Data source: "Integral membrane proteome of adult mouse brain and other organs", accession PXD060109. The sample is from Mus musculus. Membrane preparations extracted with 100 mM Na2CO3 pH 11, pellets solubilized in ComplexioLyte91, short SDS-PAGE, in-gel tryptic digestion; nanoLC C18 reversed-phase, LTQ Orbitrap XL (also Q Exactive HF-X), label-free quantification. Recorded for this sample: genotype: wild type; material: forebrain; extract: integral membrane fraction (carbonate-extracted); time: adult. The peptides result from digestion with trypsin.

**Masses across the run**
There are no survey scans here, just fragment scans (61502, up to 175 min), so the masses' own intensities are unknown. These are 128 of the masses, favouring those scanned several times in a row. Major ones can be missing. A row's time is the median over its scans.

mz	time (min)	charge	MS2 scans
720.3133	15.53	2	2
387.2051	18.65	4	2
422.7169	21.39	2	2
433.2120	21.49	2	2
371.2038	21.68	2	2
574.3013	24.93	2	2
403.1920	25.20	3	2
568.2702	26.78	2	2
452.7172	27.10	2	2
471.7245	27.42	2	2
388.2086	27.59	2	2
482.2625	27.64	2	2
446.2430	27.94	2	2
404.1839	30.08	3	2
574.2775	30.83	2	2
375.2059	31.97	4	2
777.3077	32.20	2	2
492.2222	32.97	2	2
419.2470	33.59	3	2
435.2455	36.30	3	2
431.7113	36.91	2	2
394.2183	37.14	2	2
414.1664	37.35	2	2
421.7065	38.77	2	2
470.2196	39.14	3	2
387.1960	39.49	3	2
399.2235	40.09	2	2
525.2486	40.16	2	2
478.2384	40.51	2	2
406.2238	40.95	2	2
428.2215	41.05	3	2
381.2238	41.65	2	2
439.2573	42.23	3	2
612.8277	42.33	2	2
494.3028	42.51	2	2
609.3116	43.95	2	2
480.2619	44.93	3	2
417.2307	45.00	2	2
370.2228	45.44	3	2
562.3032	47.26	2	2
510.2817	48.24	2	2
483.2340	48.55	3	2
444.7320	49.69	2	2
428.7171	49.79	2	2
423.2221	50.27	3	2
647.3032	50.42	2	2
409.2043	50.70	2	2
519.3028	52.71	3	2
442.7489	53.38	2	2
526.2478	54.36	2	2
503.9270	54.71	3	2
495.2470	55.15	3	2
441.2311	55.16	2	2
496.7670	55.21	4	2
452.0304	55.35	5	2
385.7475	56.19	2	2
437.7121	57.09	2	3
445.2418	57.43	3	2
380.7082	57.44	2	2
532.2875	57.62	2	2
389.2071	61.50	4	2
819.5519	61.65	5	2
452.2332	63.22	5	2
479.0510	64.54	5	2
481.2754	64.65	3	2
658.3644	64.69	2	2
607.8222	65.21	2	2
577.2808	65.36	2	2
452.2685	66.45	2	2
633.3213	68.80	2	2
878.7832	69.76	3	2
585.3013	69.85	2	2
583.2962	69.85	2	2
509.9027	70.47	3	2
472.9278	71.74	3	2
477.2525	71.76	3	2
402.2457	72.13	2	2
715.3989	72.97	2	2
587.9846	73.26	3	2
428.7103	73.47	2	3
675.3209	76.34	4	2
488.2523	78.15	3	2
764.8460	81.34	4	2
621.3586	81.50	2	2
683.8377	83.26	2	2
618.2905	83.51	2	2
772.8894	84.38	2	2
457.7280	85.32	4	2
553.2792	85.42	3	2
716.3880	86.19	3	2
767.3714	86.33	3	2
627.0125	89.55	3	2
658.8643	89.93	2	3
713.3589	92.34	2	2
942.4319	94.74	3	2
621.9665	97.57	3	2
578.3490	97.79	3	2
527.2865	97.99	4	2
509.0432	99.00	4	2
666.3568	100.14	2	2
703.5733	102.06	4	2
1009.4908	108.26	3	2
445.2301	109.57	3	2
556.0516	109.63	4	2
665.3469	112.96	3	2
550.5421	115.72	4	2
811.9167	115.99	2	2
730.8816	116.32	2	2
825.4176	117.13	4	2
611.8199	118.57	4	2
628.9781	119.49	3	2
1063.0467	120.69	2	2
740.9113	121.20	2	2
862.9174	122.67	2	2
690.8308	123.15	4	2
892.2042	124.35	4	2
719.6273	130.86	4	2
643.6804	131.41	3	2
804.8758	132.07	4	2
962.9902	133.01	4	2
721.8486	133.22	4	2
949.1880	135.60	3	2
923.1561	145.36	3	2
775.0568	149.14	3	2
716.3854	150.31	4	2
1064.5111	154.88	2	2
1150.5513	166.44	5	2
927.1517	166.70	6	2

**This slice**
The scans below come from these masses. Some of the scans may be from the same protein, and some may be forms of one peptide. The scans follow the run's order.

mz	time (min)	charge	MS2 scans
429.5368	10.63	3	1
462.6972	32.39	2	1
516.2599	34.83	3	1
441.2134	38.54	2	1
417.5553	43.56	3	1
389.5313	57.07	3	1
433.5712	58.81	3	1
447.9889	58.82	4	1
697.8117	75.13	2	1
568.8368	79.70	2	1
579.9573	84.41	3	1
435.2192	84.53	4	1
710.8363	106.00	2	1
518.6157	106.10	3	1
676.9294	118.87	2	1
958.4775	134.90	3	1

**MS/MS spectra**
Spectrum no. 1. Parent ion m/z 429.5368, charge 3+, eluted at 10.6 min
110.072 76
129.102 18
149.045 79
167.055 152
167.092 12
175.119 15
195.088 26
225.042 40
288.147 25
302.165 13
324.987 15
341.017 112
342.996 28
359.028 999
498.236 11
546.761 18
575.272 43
Matched peaks:
m/z 175.119: y1 +R
m/z 288.147: y4 2+ +DRE
m/z 498.236: y8 2+
m/z 546.761: y9 2+ +P
m/z 575.272: y10 2+ +G
m/z 195.088: b2 +HG
m/z 167.092: a2
m/z 110.072: H immonium
Call: HGPPAHDDRER [highly likely]

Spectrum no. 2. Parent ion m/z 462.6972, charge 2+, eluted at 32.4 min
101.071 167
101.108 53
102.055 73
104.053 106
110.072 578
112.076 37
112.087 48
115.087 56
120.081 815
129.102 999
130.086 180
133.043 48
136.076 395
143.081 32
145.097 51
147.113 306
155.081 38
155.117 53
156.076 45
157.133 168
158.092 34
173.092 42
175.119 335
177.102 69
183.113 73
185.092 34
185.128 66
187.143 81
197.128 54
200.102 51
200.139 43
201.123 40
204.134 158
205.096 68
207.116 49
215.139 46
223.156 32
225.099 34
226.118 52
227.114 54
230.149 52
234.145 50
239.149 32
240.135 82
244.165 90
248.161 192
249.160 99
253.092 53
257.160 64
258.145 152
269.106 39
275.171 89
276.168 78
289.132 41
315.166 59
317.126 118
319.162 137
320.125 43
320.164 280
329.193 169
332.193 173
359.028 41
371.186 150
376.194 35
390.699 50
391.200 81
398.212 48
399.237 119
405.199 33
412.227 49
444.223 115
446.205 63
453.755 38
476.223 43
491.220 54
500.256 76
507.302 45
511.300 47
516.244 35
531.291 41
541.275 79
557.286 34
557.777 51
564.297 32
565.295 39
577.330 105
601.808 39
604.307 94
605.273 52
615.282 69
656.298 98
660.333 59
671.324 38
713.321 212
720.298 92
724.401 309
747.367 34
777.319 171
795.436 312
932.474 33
Matched peaks:
m/z 175.119: y1 +R
m/z 329.193: y3 +PG
m/z 476.223: y4 +M[Oxidation]
m/z 605.273: y5 +E
m/z 720.298: y6 +D
m/z 777.319: y7 +G
m/z 205.096: b2 +FG
m/z 320.125: b3 +D
m/z 158.092: y1-NH3
m/z 412.227: y4-CH4SO
m/z 541.275: y5-CH4SO
m/z 656.298: y6-CH4SO
m/z 713.321: y7-CH4SO
m/z 177.102: a2
m/z 102.055: E immonium
m/z 104.053: M immonium
m/z 112.087: R-NH3 immonium
m/z 120.081: F immonium
Call: FGDEM[Oxidation]PGR [almost certain]
Likely also present: SRPGLC[Carbamidomethyl]HMYKDSHTR/4 at m/z 461.97, with y2 276.168, b4 398.212, y4 500.256, b5 511.300, y5 615.282

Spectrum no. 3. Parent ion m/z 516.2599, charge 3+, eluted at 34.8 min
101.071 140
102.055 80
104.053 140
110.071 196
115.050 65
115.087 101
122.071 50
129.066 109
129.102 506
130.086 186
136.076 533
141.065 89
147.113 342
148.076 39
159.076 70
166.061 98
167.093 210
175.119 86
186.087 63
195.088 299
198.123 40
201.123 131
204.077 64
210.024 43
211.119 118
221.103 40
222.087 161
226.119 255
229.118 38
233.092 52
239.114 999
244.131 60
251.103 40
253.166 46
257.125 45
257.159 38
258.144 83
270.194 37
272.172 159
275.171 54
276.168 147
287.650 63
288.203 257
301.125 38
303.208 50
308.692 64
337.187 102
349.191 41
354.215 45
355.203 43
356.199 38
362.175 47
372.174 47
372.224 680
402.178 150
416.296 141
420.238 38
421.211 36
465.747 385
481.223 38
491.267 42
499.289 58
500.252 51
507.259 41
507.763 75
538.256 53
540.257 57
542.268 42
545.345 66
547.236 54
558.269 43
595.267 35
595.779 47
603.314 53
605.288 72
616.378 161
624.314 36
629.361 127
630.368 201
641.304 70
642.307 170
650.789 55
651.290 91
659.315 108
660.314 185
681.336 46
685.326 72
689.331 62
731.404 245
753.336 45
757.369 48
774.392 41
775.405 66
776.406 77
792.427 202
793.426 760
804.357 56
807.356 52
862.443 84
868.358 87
Matched peaks:
m/z 147.113: y1 +K
m/z 416.296: y3 +LR
m/z 545.345: y4 +E
m/z 616.378: y5 +A
m/z 308.692: y5 2+
m/z 731.404: y6 +D
m/z 862.443: y7 +M
m/z 115.050: b2 +GG
m/z 186.087: b3 +A
m/z 685.326: b7
m/z 129.102: y1-H2O
m/z 130.086: y1-NH3
m/z 101.071: Q immonium
m/z 102.055: E immonium
m/z 104.053: M immonium
Call: GGADKQQMDAELRK [highly likely]

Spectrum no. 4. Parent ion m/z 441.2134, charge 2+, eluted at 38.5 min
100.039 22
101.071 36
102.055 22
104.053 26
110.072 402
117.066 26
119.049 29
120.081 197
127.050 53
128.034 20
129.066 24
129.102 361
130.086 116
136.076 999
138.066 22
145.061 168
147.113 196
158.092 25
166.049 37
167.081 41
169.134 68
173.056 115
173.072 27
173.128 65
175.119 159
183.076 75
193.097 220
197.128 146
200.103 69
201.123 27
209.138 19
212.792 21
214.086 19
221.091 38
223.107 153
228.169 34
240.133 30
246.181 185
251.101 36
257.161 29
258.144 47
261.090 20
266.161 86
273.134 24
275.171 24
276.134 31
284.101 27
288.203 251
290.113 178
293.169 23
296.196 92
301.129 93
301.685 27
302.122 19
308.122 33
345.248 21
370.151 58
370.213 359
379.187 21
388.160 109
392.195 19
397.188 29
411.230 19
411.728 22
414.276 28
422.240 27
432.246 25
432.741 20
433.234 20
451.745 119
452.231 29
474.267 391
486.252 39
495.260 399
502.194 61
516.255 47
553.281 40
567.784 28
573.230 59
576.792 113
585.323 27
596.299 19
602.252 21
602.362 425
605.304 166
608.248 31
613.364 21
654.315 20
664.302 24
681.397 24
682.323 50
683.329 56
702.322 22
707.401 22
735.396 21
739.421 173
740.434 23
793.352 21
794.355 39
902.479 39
Matched peaks:
m/z 147.113: y1 +K
m/z 275.171: y2 +Q
m/z 422.240: y3 +F
m/z 553.281: y4 +M
m/z 682.323: y5 +E
m/z 200.103: b2 +AQ
m/z 129.102: y1-H2O
m/z 130.086: y1-NH3
m/z 257.161: y2-H2O
m/z 258.144: y2-NH3
m/z 793.352: y6-NH3
m/z 183.076: b2-NH3
m/z 101.071: Q immonium
m/z 102.055: E immonium
m/z 104.053: M immonium
m/z 120.081: F immonium
Call: AQEMFQK [highly likely]

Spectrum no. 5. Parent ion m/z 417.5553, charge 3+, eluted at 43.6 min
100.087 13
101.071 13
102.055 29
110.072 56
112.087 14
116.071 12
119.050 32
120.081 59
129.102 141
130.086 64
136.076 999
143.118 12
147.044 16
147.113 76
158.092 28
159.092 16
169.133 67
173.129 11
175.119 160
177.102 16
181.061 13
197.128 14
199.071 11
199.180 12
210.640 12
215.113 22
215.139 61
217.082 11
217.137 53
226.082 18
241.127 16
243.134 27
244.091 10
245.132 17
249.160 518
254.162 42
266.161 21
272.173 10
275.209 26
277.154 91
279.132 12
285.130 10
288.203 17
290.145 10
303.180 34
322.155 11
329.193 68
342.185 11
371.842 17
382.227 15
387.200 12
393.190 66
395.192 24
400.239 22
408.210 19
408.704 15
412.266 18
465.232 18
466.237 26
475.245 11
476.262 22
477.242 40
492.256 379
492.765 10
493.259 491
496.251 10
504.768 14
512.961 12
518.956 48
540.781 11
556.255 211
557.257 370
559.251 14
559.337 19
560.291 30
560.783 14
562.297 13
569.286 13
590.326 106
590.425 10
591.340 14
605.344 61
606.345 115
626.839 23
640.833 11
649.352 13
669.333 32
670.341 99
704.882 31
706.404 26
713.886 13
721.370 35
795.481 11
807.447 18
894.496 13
Matched peaks:
m/z 147.113: y1 +K
m/z 275.209: y2 +K
m/z 412.266: y3 +H
m/z 559.337: y4 +F
m/z 706.404: y5 +F
m/z 807.447: y6 +T
m/z 894.496: y7 +S
m/z 504.768: y8 2+ +N
m/z 569.286: y9 2+ +E
m/z 243.134: b2 +LE
m/z 129.102: y1-H2O
m/z 130.086: y1-NH3
m/z 496.251: y8-NH3 2+
m/z 560.291: y9-H2O 2+
m/z 560.783: y9-NH3 2+
m/z 215.139: a2
m/z 102.055: E immonium
m/z 110.072: H immonium
m/z 120.081: F immonium
Call: LENSTFFHKK [highly likely]

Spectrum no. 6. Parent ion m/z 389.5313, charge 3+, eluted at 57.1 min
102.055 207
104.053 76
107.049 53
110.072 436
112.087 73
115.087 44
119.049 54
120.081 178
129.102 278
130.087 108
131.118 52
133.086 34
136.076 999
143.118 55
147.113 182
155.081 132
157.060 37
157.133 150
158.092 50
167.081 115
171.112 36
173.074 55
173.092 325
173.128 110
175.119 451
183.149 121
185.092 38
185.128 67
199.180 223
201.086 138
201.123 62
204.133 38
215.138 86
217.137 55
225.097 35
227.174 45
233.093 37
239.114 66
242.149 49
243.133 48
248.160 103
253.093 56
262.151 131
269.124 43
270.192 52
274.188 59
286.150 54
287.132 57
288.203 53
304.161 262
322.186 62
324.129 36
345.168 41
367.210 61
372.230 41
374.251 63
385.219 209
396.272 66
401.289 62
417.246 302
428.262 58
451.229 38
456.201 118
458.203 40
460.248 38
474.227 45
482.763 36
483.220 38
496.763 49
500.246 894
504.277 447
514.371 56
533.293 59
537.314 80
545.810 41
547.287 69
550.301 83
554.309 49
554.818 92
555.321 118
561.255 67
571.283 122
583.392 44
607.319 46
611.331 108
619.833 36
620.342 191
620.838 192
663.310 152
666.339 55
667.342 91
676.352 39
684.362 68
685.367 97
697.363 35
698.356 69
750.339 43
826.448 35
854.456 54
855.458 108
Matched peaks:
m/z 175.119: y1 +R
m/z 304.161: y2 +E
m/z 417.246: y3 +L
m/z 504.277: y4 +S
m/z 667.342: y5 +Y
m/z 270.192: b2 +RL
m/z 385.219: b3 +D
m/z 500.246: b4 +D
m/z 663.310: b5 +Y
m/z 750.339: b6 +S
m/z 158.092: y1-NH3
m/z 286.150: y2-H2O
m/z 287.132: y2-NH3
m/z 367.210: b3-H2O
m/z 483.220: b4-NH3
m/z 102.055: E immonium
m/z 112.087: R-NH3 immonium
m/z 136.076: Y immonium
Call: RLDDYSLER [almost certain]

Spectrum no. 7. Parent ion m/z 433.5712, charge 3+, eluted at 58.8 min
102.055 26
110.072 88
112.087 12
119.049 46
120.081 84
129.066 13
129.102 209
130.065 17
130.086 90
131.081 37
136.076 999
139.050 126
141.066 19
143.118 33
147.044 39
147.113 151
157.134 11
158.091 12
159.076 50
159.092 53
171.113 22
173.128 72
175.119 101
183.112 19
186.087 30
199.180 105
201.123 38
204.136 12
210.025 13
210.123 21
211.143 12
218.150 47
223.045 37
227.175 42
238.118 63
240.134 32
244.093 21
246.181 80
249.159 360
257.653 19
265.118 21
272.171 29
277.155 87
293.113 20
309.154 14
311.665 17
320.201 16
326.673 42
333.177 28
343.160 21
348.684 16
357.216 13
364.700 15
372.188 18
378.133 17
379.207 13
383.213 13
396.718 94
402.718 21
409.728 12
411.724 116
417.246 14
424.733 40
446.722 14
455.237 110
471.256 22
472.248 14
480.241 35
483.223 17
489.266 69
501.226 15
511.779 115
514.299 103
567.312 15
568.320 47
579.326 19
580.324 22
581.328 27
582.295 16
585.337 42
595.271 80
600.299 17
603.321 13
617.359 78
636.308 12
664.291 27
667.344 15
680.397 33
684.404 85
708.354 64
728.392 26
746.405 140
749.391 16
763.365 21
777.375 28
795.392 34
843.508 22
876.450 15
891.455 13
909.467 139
Matched peaks:
m/z 147.113: y1 +K
m/z 246.181: y2 +V
m/z 489.266: y4 +NE
m/z 617.359: y5 +K
m/z 746.405: y6 +E
m/z 909.467: y7 +Y
m/z 455.237: y7 2+
m/z 511.779: y8 2+ +L
m/z 568.320: y9 2+ +L
m/z 277.155: b2 +YL
m/z 129.102: y1-H2O
m/z 130.086: y1-NH3
m/z 357.216: y3-H2O
m/z 471.256: y4-H2O
m/z 728.392: y6-H2O
m/z 364.700: y6-H2O 2+
m/z 891.455: y7-H2O
m/z 446.722: y7-NH3 2+
m/z 396.718: b6-H2O 2+
m/z 249.159: a2
m/z 199.180: internal LL-CO
m/z 227.175: internal LL
m/z 244.093: internal NE
m/z 265.118: internal YE-CO
m/z 293.113: internal YE
m/z 343.160: internal NEV
m/z 372.188: internal EKN
m/z 501.226: internal EKNE
m/z 102.055: E immonium
m/z 136.076: Y immonium
Call: YLLYEKNEVK [almost certain]
Likely also present: ASLDFDAK/2 at m/z 433.72, with b2 159.076, y2 218.150, y3 333.177, y4 480.241, y5 595.271, y6 708.354, y7 795.392

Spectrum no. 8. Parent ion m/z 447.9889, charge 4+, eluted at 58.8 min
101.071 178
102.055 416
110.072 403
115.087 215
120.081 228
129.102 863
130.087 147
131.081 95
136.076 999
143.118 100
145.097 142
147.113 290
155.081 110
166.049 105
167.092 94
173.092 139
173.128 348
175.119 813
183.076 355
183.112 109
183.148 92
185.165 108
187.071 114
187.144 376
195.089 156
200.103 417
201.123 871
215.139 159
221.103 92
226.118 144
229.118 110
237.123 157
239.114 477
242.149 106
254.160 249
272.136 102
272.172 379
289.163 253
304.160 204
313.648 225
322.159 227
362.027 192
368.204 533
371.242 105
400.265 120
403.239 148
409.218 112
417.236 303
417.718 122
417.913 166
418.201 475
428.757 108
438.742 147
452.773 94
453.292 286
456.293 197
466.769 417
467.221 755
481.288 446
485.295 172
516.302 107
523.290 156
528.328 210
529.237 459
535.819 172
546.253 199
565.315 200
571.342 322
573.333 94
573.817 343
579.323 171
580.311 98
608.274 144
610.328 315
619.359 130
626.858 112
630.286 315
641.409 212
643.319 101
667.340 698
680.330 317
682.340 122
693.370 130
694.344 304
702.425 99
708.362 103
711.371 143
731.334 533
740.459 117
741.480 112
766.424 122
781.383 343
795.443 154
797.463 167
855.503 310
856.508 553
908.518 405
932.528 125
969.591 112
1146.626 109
Matched peaks:
m/z 175.119: y1 +R
m/z 289.163: y2 +N
m/z 418.201: y3 +E
m/z 546.253: y4 +Q
m/z 643.319: y5 +P
m/z 322.159: y5 2+
m/z 239.114: b2 +TH
m/z 467.221: b4 +LD
m/z 417.236: b7 2+ +RPL
m/z 932.528: b8 +V
m/z 466.769: b8 2+
m/z 516.302: b9 2+ +V
m/z 1146.626: b10 +D
m/z 573.817: b10 2+
m/z 272.136: y2-NH3
m/z 529.237: y4-NH3
m/z 313.648: y5-NH3 2+
m/z 221.103: b2-H2O
m/z 101.071: Q immonium
m/z 102.055: E immonium
m/z 110.072: H immonium
Call: THLDRPLVVDPQENR [almost certain]
Likely also present: RPNLETYYER/3 at m/z 447.56, with b2 254.160, y2 304.160, b3 368.204, b4 481.288, b5 610.328, y4 630.286, y5 731.334

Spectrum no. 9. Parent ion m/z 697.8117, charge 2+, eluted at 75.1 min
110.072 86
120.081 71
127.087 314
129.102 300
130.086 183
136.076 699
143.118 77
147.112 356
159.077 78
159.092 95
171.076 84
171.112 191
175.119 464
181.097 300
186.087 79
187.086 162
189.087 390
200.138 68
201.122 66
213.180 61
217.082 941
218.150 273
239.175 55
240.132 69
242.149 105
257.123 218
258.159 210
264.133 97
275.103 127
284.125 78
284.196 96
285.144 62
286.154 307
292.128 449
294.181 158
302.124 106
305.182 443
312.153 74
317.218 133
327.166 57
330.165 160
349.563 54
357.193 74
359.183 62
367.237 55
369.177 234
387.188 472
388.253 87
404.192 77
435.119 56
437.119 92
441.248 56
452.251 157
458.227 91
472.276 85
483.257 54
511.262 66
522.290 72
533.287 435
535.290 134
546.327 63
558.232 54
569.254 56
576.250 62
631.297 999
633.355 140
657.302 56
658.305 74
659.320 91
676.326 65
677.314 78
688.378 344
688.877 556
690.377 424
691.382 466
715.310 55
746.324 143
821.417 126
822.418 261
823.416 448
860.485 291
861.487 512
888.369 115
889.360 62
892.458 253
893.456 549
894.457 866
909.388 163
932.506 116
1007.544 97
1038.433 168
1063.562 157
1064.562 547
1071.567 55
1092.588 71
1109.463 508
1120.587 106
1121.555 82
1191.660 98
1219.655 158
Matched peaks:
m/z 175.119: y1 +R
m/z 631.297: y6
m/z 746.324: y7 +D
m/z 909.388: y8 +Y
m/z 1038.433: y9 +E
m/z 1109.463: y10 +A
m/z 286.154: b2 +VW
m/z 357.193: b3 +A
m/z 258.159: a2
m/z 136.076: Y immonium
m/z 159.092: W immonium
Call: VWAEYDPAAC[Carbamidomethyl]GR [almost certain]
Likely also present: SEIGIAMGSGTAVAK/2 at m/z 696.36, with y1 147.112, b2 217.082, y2 218.150, y3 317.218, b3 330.165, b4 387.188, y4 388.253, y6 546.327, y7 633.355, y8 690.377, y9 821.417, y10 892.458

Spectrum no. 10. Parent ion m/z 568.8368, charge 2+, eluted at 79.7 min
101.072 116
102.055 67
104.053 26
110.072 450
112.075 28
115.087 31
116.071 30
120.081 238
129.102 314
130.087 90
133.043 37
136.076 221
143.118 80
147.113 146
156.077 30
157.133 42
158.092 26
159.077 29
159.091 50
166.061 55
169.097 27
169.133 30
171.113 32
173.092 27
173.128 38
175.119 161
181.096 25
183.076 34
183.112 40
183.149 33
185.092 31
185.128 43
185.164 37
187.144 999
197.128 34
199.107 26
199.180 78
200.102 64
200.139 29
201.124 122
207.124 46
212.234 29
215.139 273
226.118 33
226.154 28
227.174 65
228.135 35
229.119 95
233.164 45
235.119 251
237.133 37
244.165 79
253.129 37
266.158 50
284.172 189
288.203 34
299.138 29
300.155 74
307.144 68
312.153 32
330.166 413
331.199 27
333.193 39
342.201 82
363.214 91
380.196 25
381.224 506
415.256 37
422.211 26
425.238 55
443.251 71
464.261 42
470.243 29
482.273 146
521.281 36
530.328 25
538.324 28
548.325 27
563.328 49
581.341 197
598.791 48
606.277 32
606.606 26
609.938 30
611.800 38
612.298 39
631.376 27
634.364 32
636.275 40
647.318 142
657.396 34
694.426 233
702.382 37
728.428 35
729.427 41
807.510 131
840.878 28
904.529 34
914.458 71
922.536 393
Matched peaks:
m/z 147.113: y1 +K
m/z 284.172: y2 +H
m/z 381.224: y3 +P
m/z 482.273: y4 +T
m/z 581.341: y5 +V
m/z 694.426: y6 +L
m/z 807.510: y7 +L
m/z 922.536: y8 +D
m/z 215.139: b2 +TL
m/z 330.166: b3 +D
m/z 443.251: b4 +L
m/z 129.102: y1-H2O
m/z 130.087: y1-NH3
m/z 363.214: y3-H2O
m/z 464.261: y4-H2O
m/z 563.328: y5-H2O
m/z 904.529: y8-H2O
m/z 197.128: b2-H2O
m/z 312.153: b3-H2O
m/z 425.238: b4-H2O
m/z 538.324: b5-H2O
m/z 187.144: a2
m/z 415.256: a4
m/z 171.113: internal TP-CO
m/z 173.128: internal VT-CO
m/z 181.096: internal TP-H2O
m/z 183.112: internal VT-H2O
m/z 199.107: internal TP
m/z 199.180: internal LL-CO
m/z 201.124: internal VT
m/z 207.124: internal PH-CO
m/z 227.174: internal LL
m/z 229.119: internal LD
m/z 235.119: internal PH
m/z 342.201: internal LDL
m/z 110.072: H immonium
Call: TLDLLVTPHK [almost certain]

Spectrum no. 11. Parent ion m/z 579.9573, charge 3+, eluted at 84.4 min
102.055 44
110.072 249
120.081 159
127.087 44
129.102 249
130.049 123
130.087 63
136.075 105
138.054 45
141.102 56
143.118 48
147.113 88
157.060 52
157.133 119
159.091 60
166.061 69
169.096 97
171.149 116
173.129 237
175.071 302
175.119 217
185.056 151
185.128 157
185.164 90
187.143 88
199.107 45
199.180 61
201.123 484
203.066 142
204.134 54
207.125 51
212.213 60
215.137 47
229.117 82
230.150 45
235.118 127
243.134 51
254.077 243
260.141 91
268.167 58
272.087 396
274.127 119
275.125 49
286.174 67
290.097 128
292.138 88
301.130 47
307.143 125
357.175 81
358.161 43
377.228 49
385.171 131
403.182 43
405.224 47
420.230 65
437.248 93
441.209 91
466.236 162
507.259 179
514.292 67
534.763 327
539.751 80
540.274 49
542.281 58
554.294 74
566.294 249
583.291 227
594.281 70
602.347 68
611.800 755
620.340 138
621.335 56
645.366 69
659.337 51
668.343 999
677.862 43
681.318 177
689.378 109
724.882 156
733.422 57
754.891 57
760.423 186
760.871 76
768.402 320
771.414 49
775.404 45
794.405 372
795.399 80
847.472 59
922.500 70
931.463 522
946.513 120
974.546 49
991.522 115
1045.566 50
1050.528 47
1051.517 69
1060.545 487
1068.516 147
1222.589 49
Matched peaks:
m/z 175.119: y1 +R
m/z 437.248: y3 +YV
m/z 566.294: y4 +E
m/z 681.318: y5 +D
m/z 794.405: y6 +L
m/z 931.463: y7 +H
m/z 466.236: y7 2+
m/z 1068.516: y8 +H
m/z 534.763: y8 2+
m/z 583.291: y9 2+ +P
m/z 1222.589: y10 +G
m/z 611.800: y10 2+
m/z 668.343: y11 2+ +L
m/z 724.882: y12 2+ +I
m/z 768.402: y13 2+ +S
m/z 203.066: b2 +DS
m/z 290.097: b3 +S
m/z 403.182: b4 +I
m/z 659.337: y11-H2O 2+
m/z 185.056: b2-H2O
m/z 272.087: b3-H2O
m/z 385.171: b4-H2O
m/z 175.071: a2
m/z 173.129: internal SI-CO
m/z 201.123: internal SI
m/z 207.125: internal PH-CO
m/z 229.117: internal LD
m/z 235.118: internal PH
m/z 268.167: internal LGP
m/z 275.125: internal HH
m/z 292.138: internal GPH
m/z 358.161: internal LDE
m/z 405.224: internal LGPH
m/z 102.055: E immonium
m/z 110.072: H immonium
m/z 136.075: Y immonium
Call: DSSILGPHHLDEYVR [almost certain]

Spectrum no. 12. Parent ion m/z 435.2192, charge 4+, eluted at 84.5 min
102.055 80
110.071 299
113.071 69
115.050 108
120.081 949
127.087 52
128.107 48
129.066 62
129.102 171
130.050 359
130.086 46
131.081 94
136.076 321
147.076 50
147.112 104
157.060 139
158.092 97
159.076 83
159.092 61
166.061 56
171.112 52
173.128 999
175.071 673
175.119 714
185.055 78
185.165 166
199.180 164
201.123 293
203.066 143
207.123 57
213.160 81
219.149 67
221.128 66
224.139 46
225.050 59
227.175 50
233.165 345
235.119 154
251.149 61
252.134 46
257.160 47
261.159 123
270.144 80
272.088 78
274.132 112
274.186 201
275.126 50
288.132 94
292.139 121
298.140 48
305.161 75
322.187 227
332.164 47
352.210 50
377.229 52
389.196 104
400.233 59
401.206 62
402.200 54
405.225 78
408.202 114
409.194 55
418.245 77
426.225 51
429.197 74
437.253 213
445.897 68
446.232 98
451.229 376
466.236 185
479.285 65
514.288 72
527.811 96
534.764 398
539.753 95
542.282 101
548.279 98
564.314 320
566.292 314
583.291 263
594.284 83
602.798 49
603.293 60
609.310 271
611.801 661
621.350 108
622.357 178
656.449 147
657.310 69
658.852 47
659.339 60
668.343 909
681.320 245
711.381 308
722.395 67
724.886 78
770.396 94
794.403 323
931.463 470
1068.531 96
Same neutral mass as scan 11, at another charge and at about the same time. The peaks in common include scan 11's y7, y7 2+, y8, y8 2+, y9 2+, y10 2+, y11 2+ and y12 2+.
Matched peaks:
m/z 175.119: y1 +R
m/z 274.186: y2 +V
m/z 437.253: y3 +Y
m/z 566.292: y4 +E
m/z 681.320: y5 +D
m/z 794.403: y6 +L
m/z 931.463: y7 +H
m/z 466.236: y7 2+
m/z 1068.531: y8 +H
m/z 534.764: y8 2+
m/z 583.291: y9 2+ +P
m/z 389.196: y9 3+
m/z 611.801: y10 2+ +G
m/z 408.202: y10 3+
m/z 668.343: y11 2+ +L
m/z 445.897: y11 3+
m/z 724.886: y12 2+ +I
m/z 203.066: b2 +DS
m/z 158.092: y1-NH3
m/z 257.160: y2-NH3
m/z 548.279: y4-H2O
m/z 602.798: y10-H2O 2+
m/z 603.293: y10-NH3 2+
m/z 659.339: y11-H2O 2+
m/z 185.055: b2-H2O
m/z 272.088: b3-H2O
m/z 175.071: a2
m/z 171.112: internal LG
m/z 173.128: internal SI-CO
m/z 199.180: internal IL-CO
m/z 201.123: internal SI
m/z 207.123: internal PH-CO
m/z 227.175: internal IL
m/z 235.119: internal PH
m/z 251.149: internal HL
m/z 275.126: internal HH
m/z 292.139: internal GPH
m/z 405.225: internal LGPH
m/z 429.197: internal GPHH
m/z 102.055: E immonium
m/z 110.071: H immonium
m/z 136.076: Y immonium
m/z 446.232: y11 3+ M+1
Call: DSSILGPHHLDEYVR [almost certain]

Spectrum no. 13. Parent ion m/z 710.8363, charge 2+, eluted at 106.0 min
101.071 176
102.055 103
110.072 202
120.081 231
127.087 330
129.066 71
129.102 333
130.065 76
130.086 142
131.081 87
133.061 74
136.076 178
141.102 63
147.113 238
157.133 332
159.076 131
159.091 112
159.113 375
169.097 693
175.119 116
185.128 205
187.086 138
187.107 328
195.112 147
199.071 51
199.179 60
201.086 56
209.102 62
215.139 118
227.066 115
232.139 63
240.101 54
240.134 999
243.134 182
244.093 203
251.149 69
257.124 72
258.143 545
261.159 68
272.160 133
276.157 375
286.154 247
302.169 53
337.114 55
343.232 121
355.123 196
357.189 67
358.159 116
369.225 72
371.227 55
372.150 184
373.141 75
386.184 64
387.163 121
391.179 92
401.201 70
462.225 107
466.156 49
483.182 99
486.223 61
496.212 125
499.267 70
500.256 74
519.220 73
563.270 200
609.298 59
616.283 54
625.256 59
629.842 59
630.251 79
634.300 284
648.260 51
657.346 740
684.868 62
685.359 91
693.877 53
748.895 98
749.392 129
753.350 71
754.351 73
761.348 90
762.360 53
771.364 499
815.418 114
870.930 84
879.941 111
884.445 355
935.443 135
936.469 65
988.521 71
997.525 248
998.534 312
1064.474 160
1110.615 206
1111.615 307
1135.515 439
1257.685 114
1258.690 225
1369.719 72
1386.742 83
Matched peaks:
m/z 175.119: y1 +R
m/z 232.139: y2 +G
m/z 657.346: y6
m/z 935.443: y8 +YD
m/z 1064.474: y9 +E
m/z 1135.515: y10 +A
m/z 286.154: b2 +VW
m/z 357.189: b3 +A
m/z 754.351: y7-H2O
m/z 102.055: E immonium
m/z 136.076: Y immonium
m/z 159.091: W immonium
Call: VWAEYDPAAWGR [highly likely]
Likely also present: VSALEDQQFLIIHATADEK/3 at m/z 710.04, with y1 147.113, b2 187.107, b3 258.143, y2 276.157, b4 371.227, y3 391.179, y5 563.270, y6 634.300, y7 771.364, y8 884.445, y9 997.525, y10 1110.615, y11 1257.685

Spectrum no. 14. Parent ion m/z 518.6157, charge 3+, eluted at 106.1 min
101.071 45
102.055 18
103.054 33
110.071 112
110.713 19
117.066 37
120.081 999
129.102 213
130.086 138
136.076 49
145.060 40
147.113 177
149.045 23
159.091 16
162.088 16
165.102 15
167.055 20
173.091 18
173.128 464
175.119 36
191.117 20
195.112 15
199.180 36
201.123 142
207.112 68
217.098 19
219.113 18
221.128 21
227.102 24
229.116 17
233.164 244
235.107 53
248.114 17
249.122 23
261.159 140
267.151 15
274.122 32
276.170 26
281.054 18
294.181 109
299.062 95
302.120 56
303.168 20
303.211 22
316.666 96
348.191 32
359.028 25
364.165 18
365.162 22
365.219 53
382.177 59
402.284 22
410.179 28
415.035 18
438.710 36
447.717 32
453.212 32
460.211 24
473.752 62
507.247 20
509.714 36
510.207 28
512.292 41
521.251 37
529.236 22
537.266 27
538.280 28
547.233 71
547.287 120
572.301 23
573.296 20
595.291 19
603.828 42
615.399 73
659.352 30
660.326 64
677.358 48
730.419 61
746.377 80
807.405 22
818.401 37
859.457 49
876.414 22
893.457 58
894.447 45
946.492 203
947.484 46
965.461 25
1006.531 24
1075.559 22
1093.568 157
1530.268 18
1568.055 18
Matched peaks:
m/z 147.113: y1 +K
m/z 303.211: y2 +R
m/z 402.284: y3 +V
m/z 615.399: y5 +NV
m/z 730.419: y6 +D
m/z 859.457: y7 +E
m/z 946.492: y8 +S
m/z 473.752: y8 2+
m/z 1093.568: y9 +F
m/z 547.287: y9 2+
m/z 603.828: y10 2+ +L
m/z 677.358: y11 2+ +F
m/z 201.123: b2 +SL
m/z 348.191: b3 +F
m/z 129.102: y1-H2O
m/z 130.086: y1-NH3
m/z 1075.559: y9-H2O
m/z 538.280: y9-H2O 2+
m/z 173.128: a2
m/z 207.112: internal FS-CO
m/z 217.098: internal FS-H2O
m/z 233.164: internal LF-CO
m/z 235.107: internal FS
m/z 261.159: internal LF
m/z 102.055: E immonium
m/z 120.081: F immonium
Call: SLFLFSEDNVVRK [almost certain]

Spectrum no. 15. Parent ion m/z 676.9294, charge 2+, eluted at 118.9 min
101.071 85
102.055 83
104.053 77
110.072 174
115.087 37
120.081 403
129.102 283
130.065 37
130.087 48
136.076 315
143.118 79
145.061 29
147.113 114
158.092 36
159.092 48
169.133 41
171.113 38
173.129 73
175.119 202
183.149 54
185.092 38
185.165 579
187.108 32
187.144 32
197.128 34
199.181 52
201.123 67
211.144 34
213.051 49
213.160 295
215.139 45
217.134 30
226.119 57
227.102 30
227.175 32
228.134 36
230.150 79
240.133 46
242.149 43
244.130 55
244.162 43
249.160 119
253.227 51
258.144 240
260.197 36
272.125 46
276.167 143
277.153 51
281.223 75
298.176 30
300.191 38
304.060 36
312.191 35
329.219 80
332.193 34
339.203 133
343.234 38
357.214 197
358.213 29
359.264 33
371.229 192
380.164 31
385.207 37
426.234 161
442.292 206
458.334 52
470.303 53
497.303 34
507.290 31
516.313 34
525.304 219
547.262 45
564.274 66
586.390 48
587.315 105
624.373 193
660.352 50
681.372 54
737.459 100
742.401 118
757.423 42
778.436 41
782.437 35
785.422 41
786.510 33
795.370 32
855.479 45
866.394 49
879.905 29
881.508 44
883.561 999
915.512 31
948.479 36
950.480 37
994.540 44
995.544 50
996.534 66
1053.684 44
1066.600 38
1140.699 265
Matched peaks:
m/z 147.113: y1 +K
m/z 260.197: y2 +L
m/z 359.264: y3 +V
m/z 458.334: y4 +V
m/z 586.390: y5 +Q
m/z 786.510: y7 +SL
m/z 883.561: y8 +P
m/z 1140.699: y11 +SGI
m/z 213.160: b2 +LV
m/z 300.191: b3 +S
m/z 357.214: b4 +G
m/z 470.303: b5 +I
m/z 129.102: y1-H2O
m/z 130.087: y1-NH3
m/z 339.203: b4-H2O
m/z 185.165: a2
m/z 329.219: a4
m/z 226.119: internal VSG-H2O
m/z 240.133: internal SGI-H2O
m/z 244.130: internal VSG
m/z 258.144: internal SGI
m/z 298.176: internal IPS
m/z 426.234: internal PSLQ
m/z 525.304: internal PSLQV
m/z 624.373: internal PSLQVV
m/z 101.071: Q immonium
Call: LVSGIPSLQVVLK [almost certain]

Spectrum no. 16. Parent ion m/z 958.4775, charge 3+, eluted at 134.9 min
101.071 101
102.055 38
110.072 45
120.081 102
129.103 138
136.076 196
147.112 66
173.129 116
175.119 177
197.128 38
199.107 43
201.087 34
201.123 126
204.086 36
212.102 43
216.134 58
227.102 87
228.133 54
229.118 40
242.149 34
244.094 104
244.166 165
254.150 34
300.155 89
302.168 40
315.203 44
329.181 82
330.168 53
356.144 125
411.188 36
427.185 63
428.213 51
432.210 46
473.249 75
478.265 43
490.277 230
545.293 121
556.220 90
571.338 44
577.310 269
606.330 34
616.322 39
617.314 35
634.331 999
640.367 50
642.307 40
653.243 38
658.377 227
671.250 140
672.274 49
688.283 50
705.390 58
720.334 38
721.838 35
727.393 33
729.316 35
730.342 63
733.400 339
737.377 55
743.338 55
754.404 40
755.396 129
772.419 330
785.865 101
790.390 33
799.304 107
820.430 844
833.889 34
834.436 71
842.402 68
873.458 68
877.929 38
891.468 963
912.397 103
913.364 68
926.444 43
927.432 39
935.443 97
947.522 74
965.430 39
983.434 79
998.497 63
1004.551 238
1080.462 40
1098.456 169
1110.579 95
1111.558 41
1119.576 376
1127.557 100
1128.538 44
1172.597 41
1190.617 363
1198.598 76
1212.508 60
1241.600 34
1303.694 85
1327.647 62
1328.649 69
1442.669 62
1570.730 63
Matched peaks:
m/z 175.119: y1 +R
m/z 490.277: y4 +PFA
m/z 577.310: y5 +S
m/z 634.331: y6 +G
m/z 733.400: y7 +V
m/z 820.430: y8 +S
m/z 891.468: y9 +A
m/z 1004.551: y10 +I
m/z 1119.576: y11 +D
m/z 1190.617: y12 +A
m/z 1303.694: y13 +L
m/z 216.134: b2 +SK
m/z 432.210: b4 +TD
m/z 545.293: b5 +L
m/z 658.377: b6 +L
m/z 772.419: b7 +N
m/z 1127.557: b10 +PEE
m/z 1198.598: b11 +A
m/z 1327.647: b12 +E
m/z 1442.669: b13 +D
m/z 721.838: b13 2+
m/z 1570.730: b14 +Q
m/z 785.865: b14 2+
m/z 842.402: b15 2+ +L
m/z 877.929: b16 2+ +A
m/z 935.443: b17 2+ +D
m/z 473.249: y4-NH3
m/z 616.322: y6-H2O
m/z 873.458: y9-H2O
m/z 1172.597: y12-H2O
m/z 199.107: b2-NH3
m/z 300.155: b3-NH3
m/z 640.367: b6-H2O
m/z 754.404: b7-H2O
m/z 755.396: b7-NH3
m/z 833.889: b15-NH3 2+
m/z 926.444: b17-H2O 2+
m/z 201.087: internal EA
m/z 212.102: internal NP
m/z 227.102: internal PE
m/z 228.133: internal LN
m/z 229.118: internal DL
m/z 242.149: internal QL
m/z 244.094: internal DQ
m/z 330.168: internal TDL
m/z 356.144: internal PEE
m/z 427.185: internal PEEA
m/z 428.213: internal DQLA
m/z 671.250: internal PEEAED
m/z 101.071: Q immonium
m/z 102.055: E immonium
m/z 120.081: F immonium
Call: SKTDLLNPEEAEDQLADIASVGSPFAR [almost certain]
Likely also present: SIQYTDAGEYIC[Carbamidomethyl]TASNTIGQDSQSMYLEVQYAPK/4 at m/z 958.69, with y1 147.112, b2 201.123, y2 244.166, y3 315.203, b3 329.181, y4 478.265, y6 705.390, y7 834.436, y8 947.522, y9 1110.579, y11 1328.649

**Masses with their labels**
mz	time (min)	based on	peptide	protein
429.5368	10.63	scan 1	HGPPAHDDRER	Cacna1a
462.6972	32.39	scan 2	FGDEM[Oxidation]PGR	Cacna1a
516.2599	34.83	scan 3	GGADKQQMDAELRK	Cacna1a
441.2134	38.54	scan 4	AQEMFQK	Cacna1a
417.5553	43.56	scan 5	LENSTFFHKK	Cacna1a
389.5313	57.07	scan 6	RLDDYSLER	Cacna1a
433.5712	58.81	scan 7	YLLYEKNEVK	Cacna1a
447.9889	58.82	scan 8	THLDRPLVVDPQENR	Cacna1a
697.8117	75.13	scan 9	VWAEYDPAAC[Carbamidomethyl]GR	Cacna1a (or a close relative)
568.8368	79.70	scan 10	TLDLLVTPHK	Cacna1a
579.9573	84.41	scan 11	DSSILGPHHLDEYVR	Cacna1a
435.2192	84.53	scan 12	DSSILGPHHLDEYVR	Cacna1a
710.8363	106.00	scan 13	VWAEYDPAAWGR	a variant or close relative of Cacna1a
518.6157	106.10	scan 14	SLFLFSEDNVVRK	Cacna1a
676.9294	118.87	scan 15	LVSGIPSLQVVLK	Cacna1a (or a close relative)
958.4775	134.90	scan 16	SKTDLLNPEEAEDQLADIASVGSPFAR	Cacna1a

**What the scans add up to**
- Scans 1, 2, 3, 4, 5, 6, 7, 8, 9, 10, 11, 12, 13, 14, 15 and 16: 15 peptides of Voltage-dependent P/Q-type calcium channel subunit alpha-1A (Cacna1a, P97445) or of its close relatives.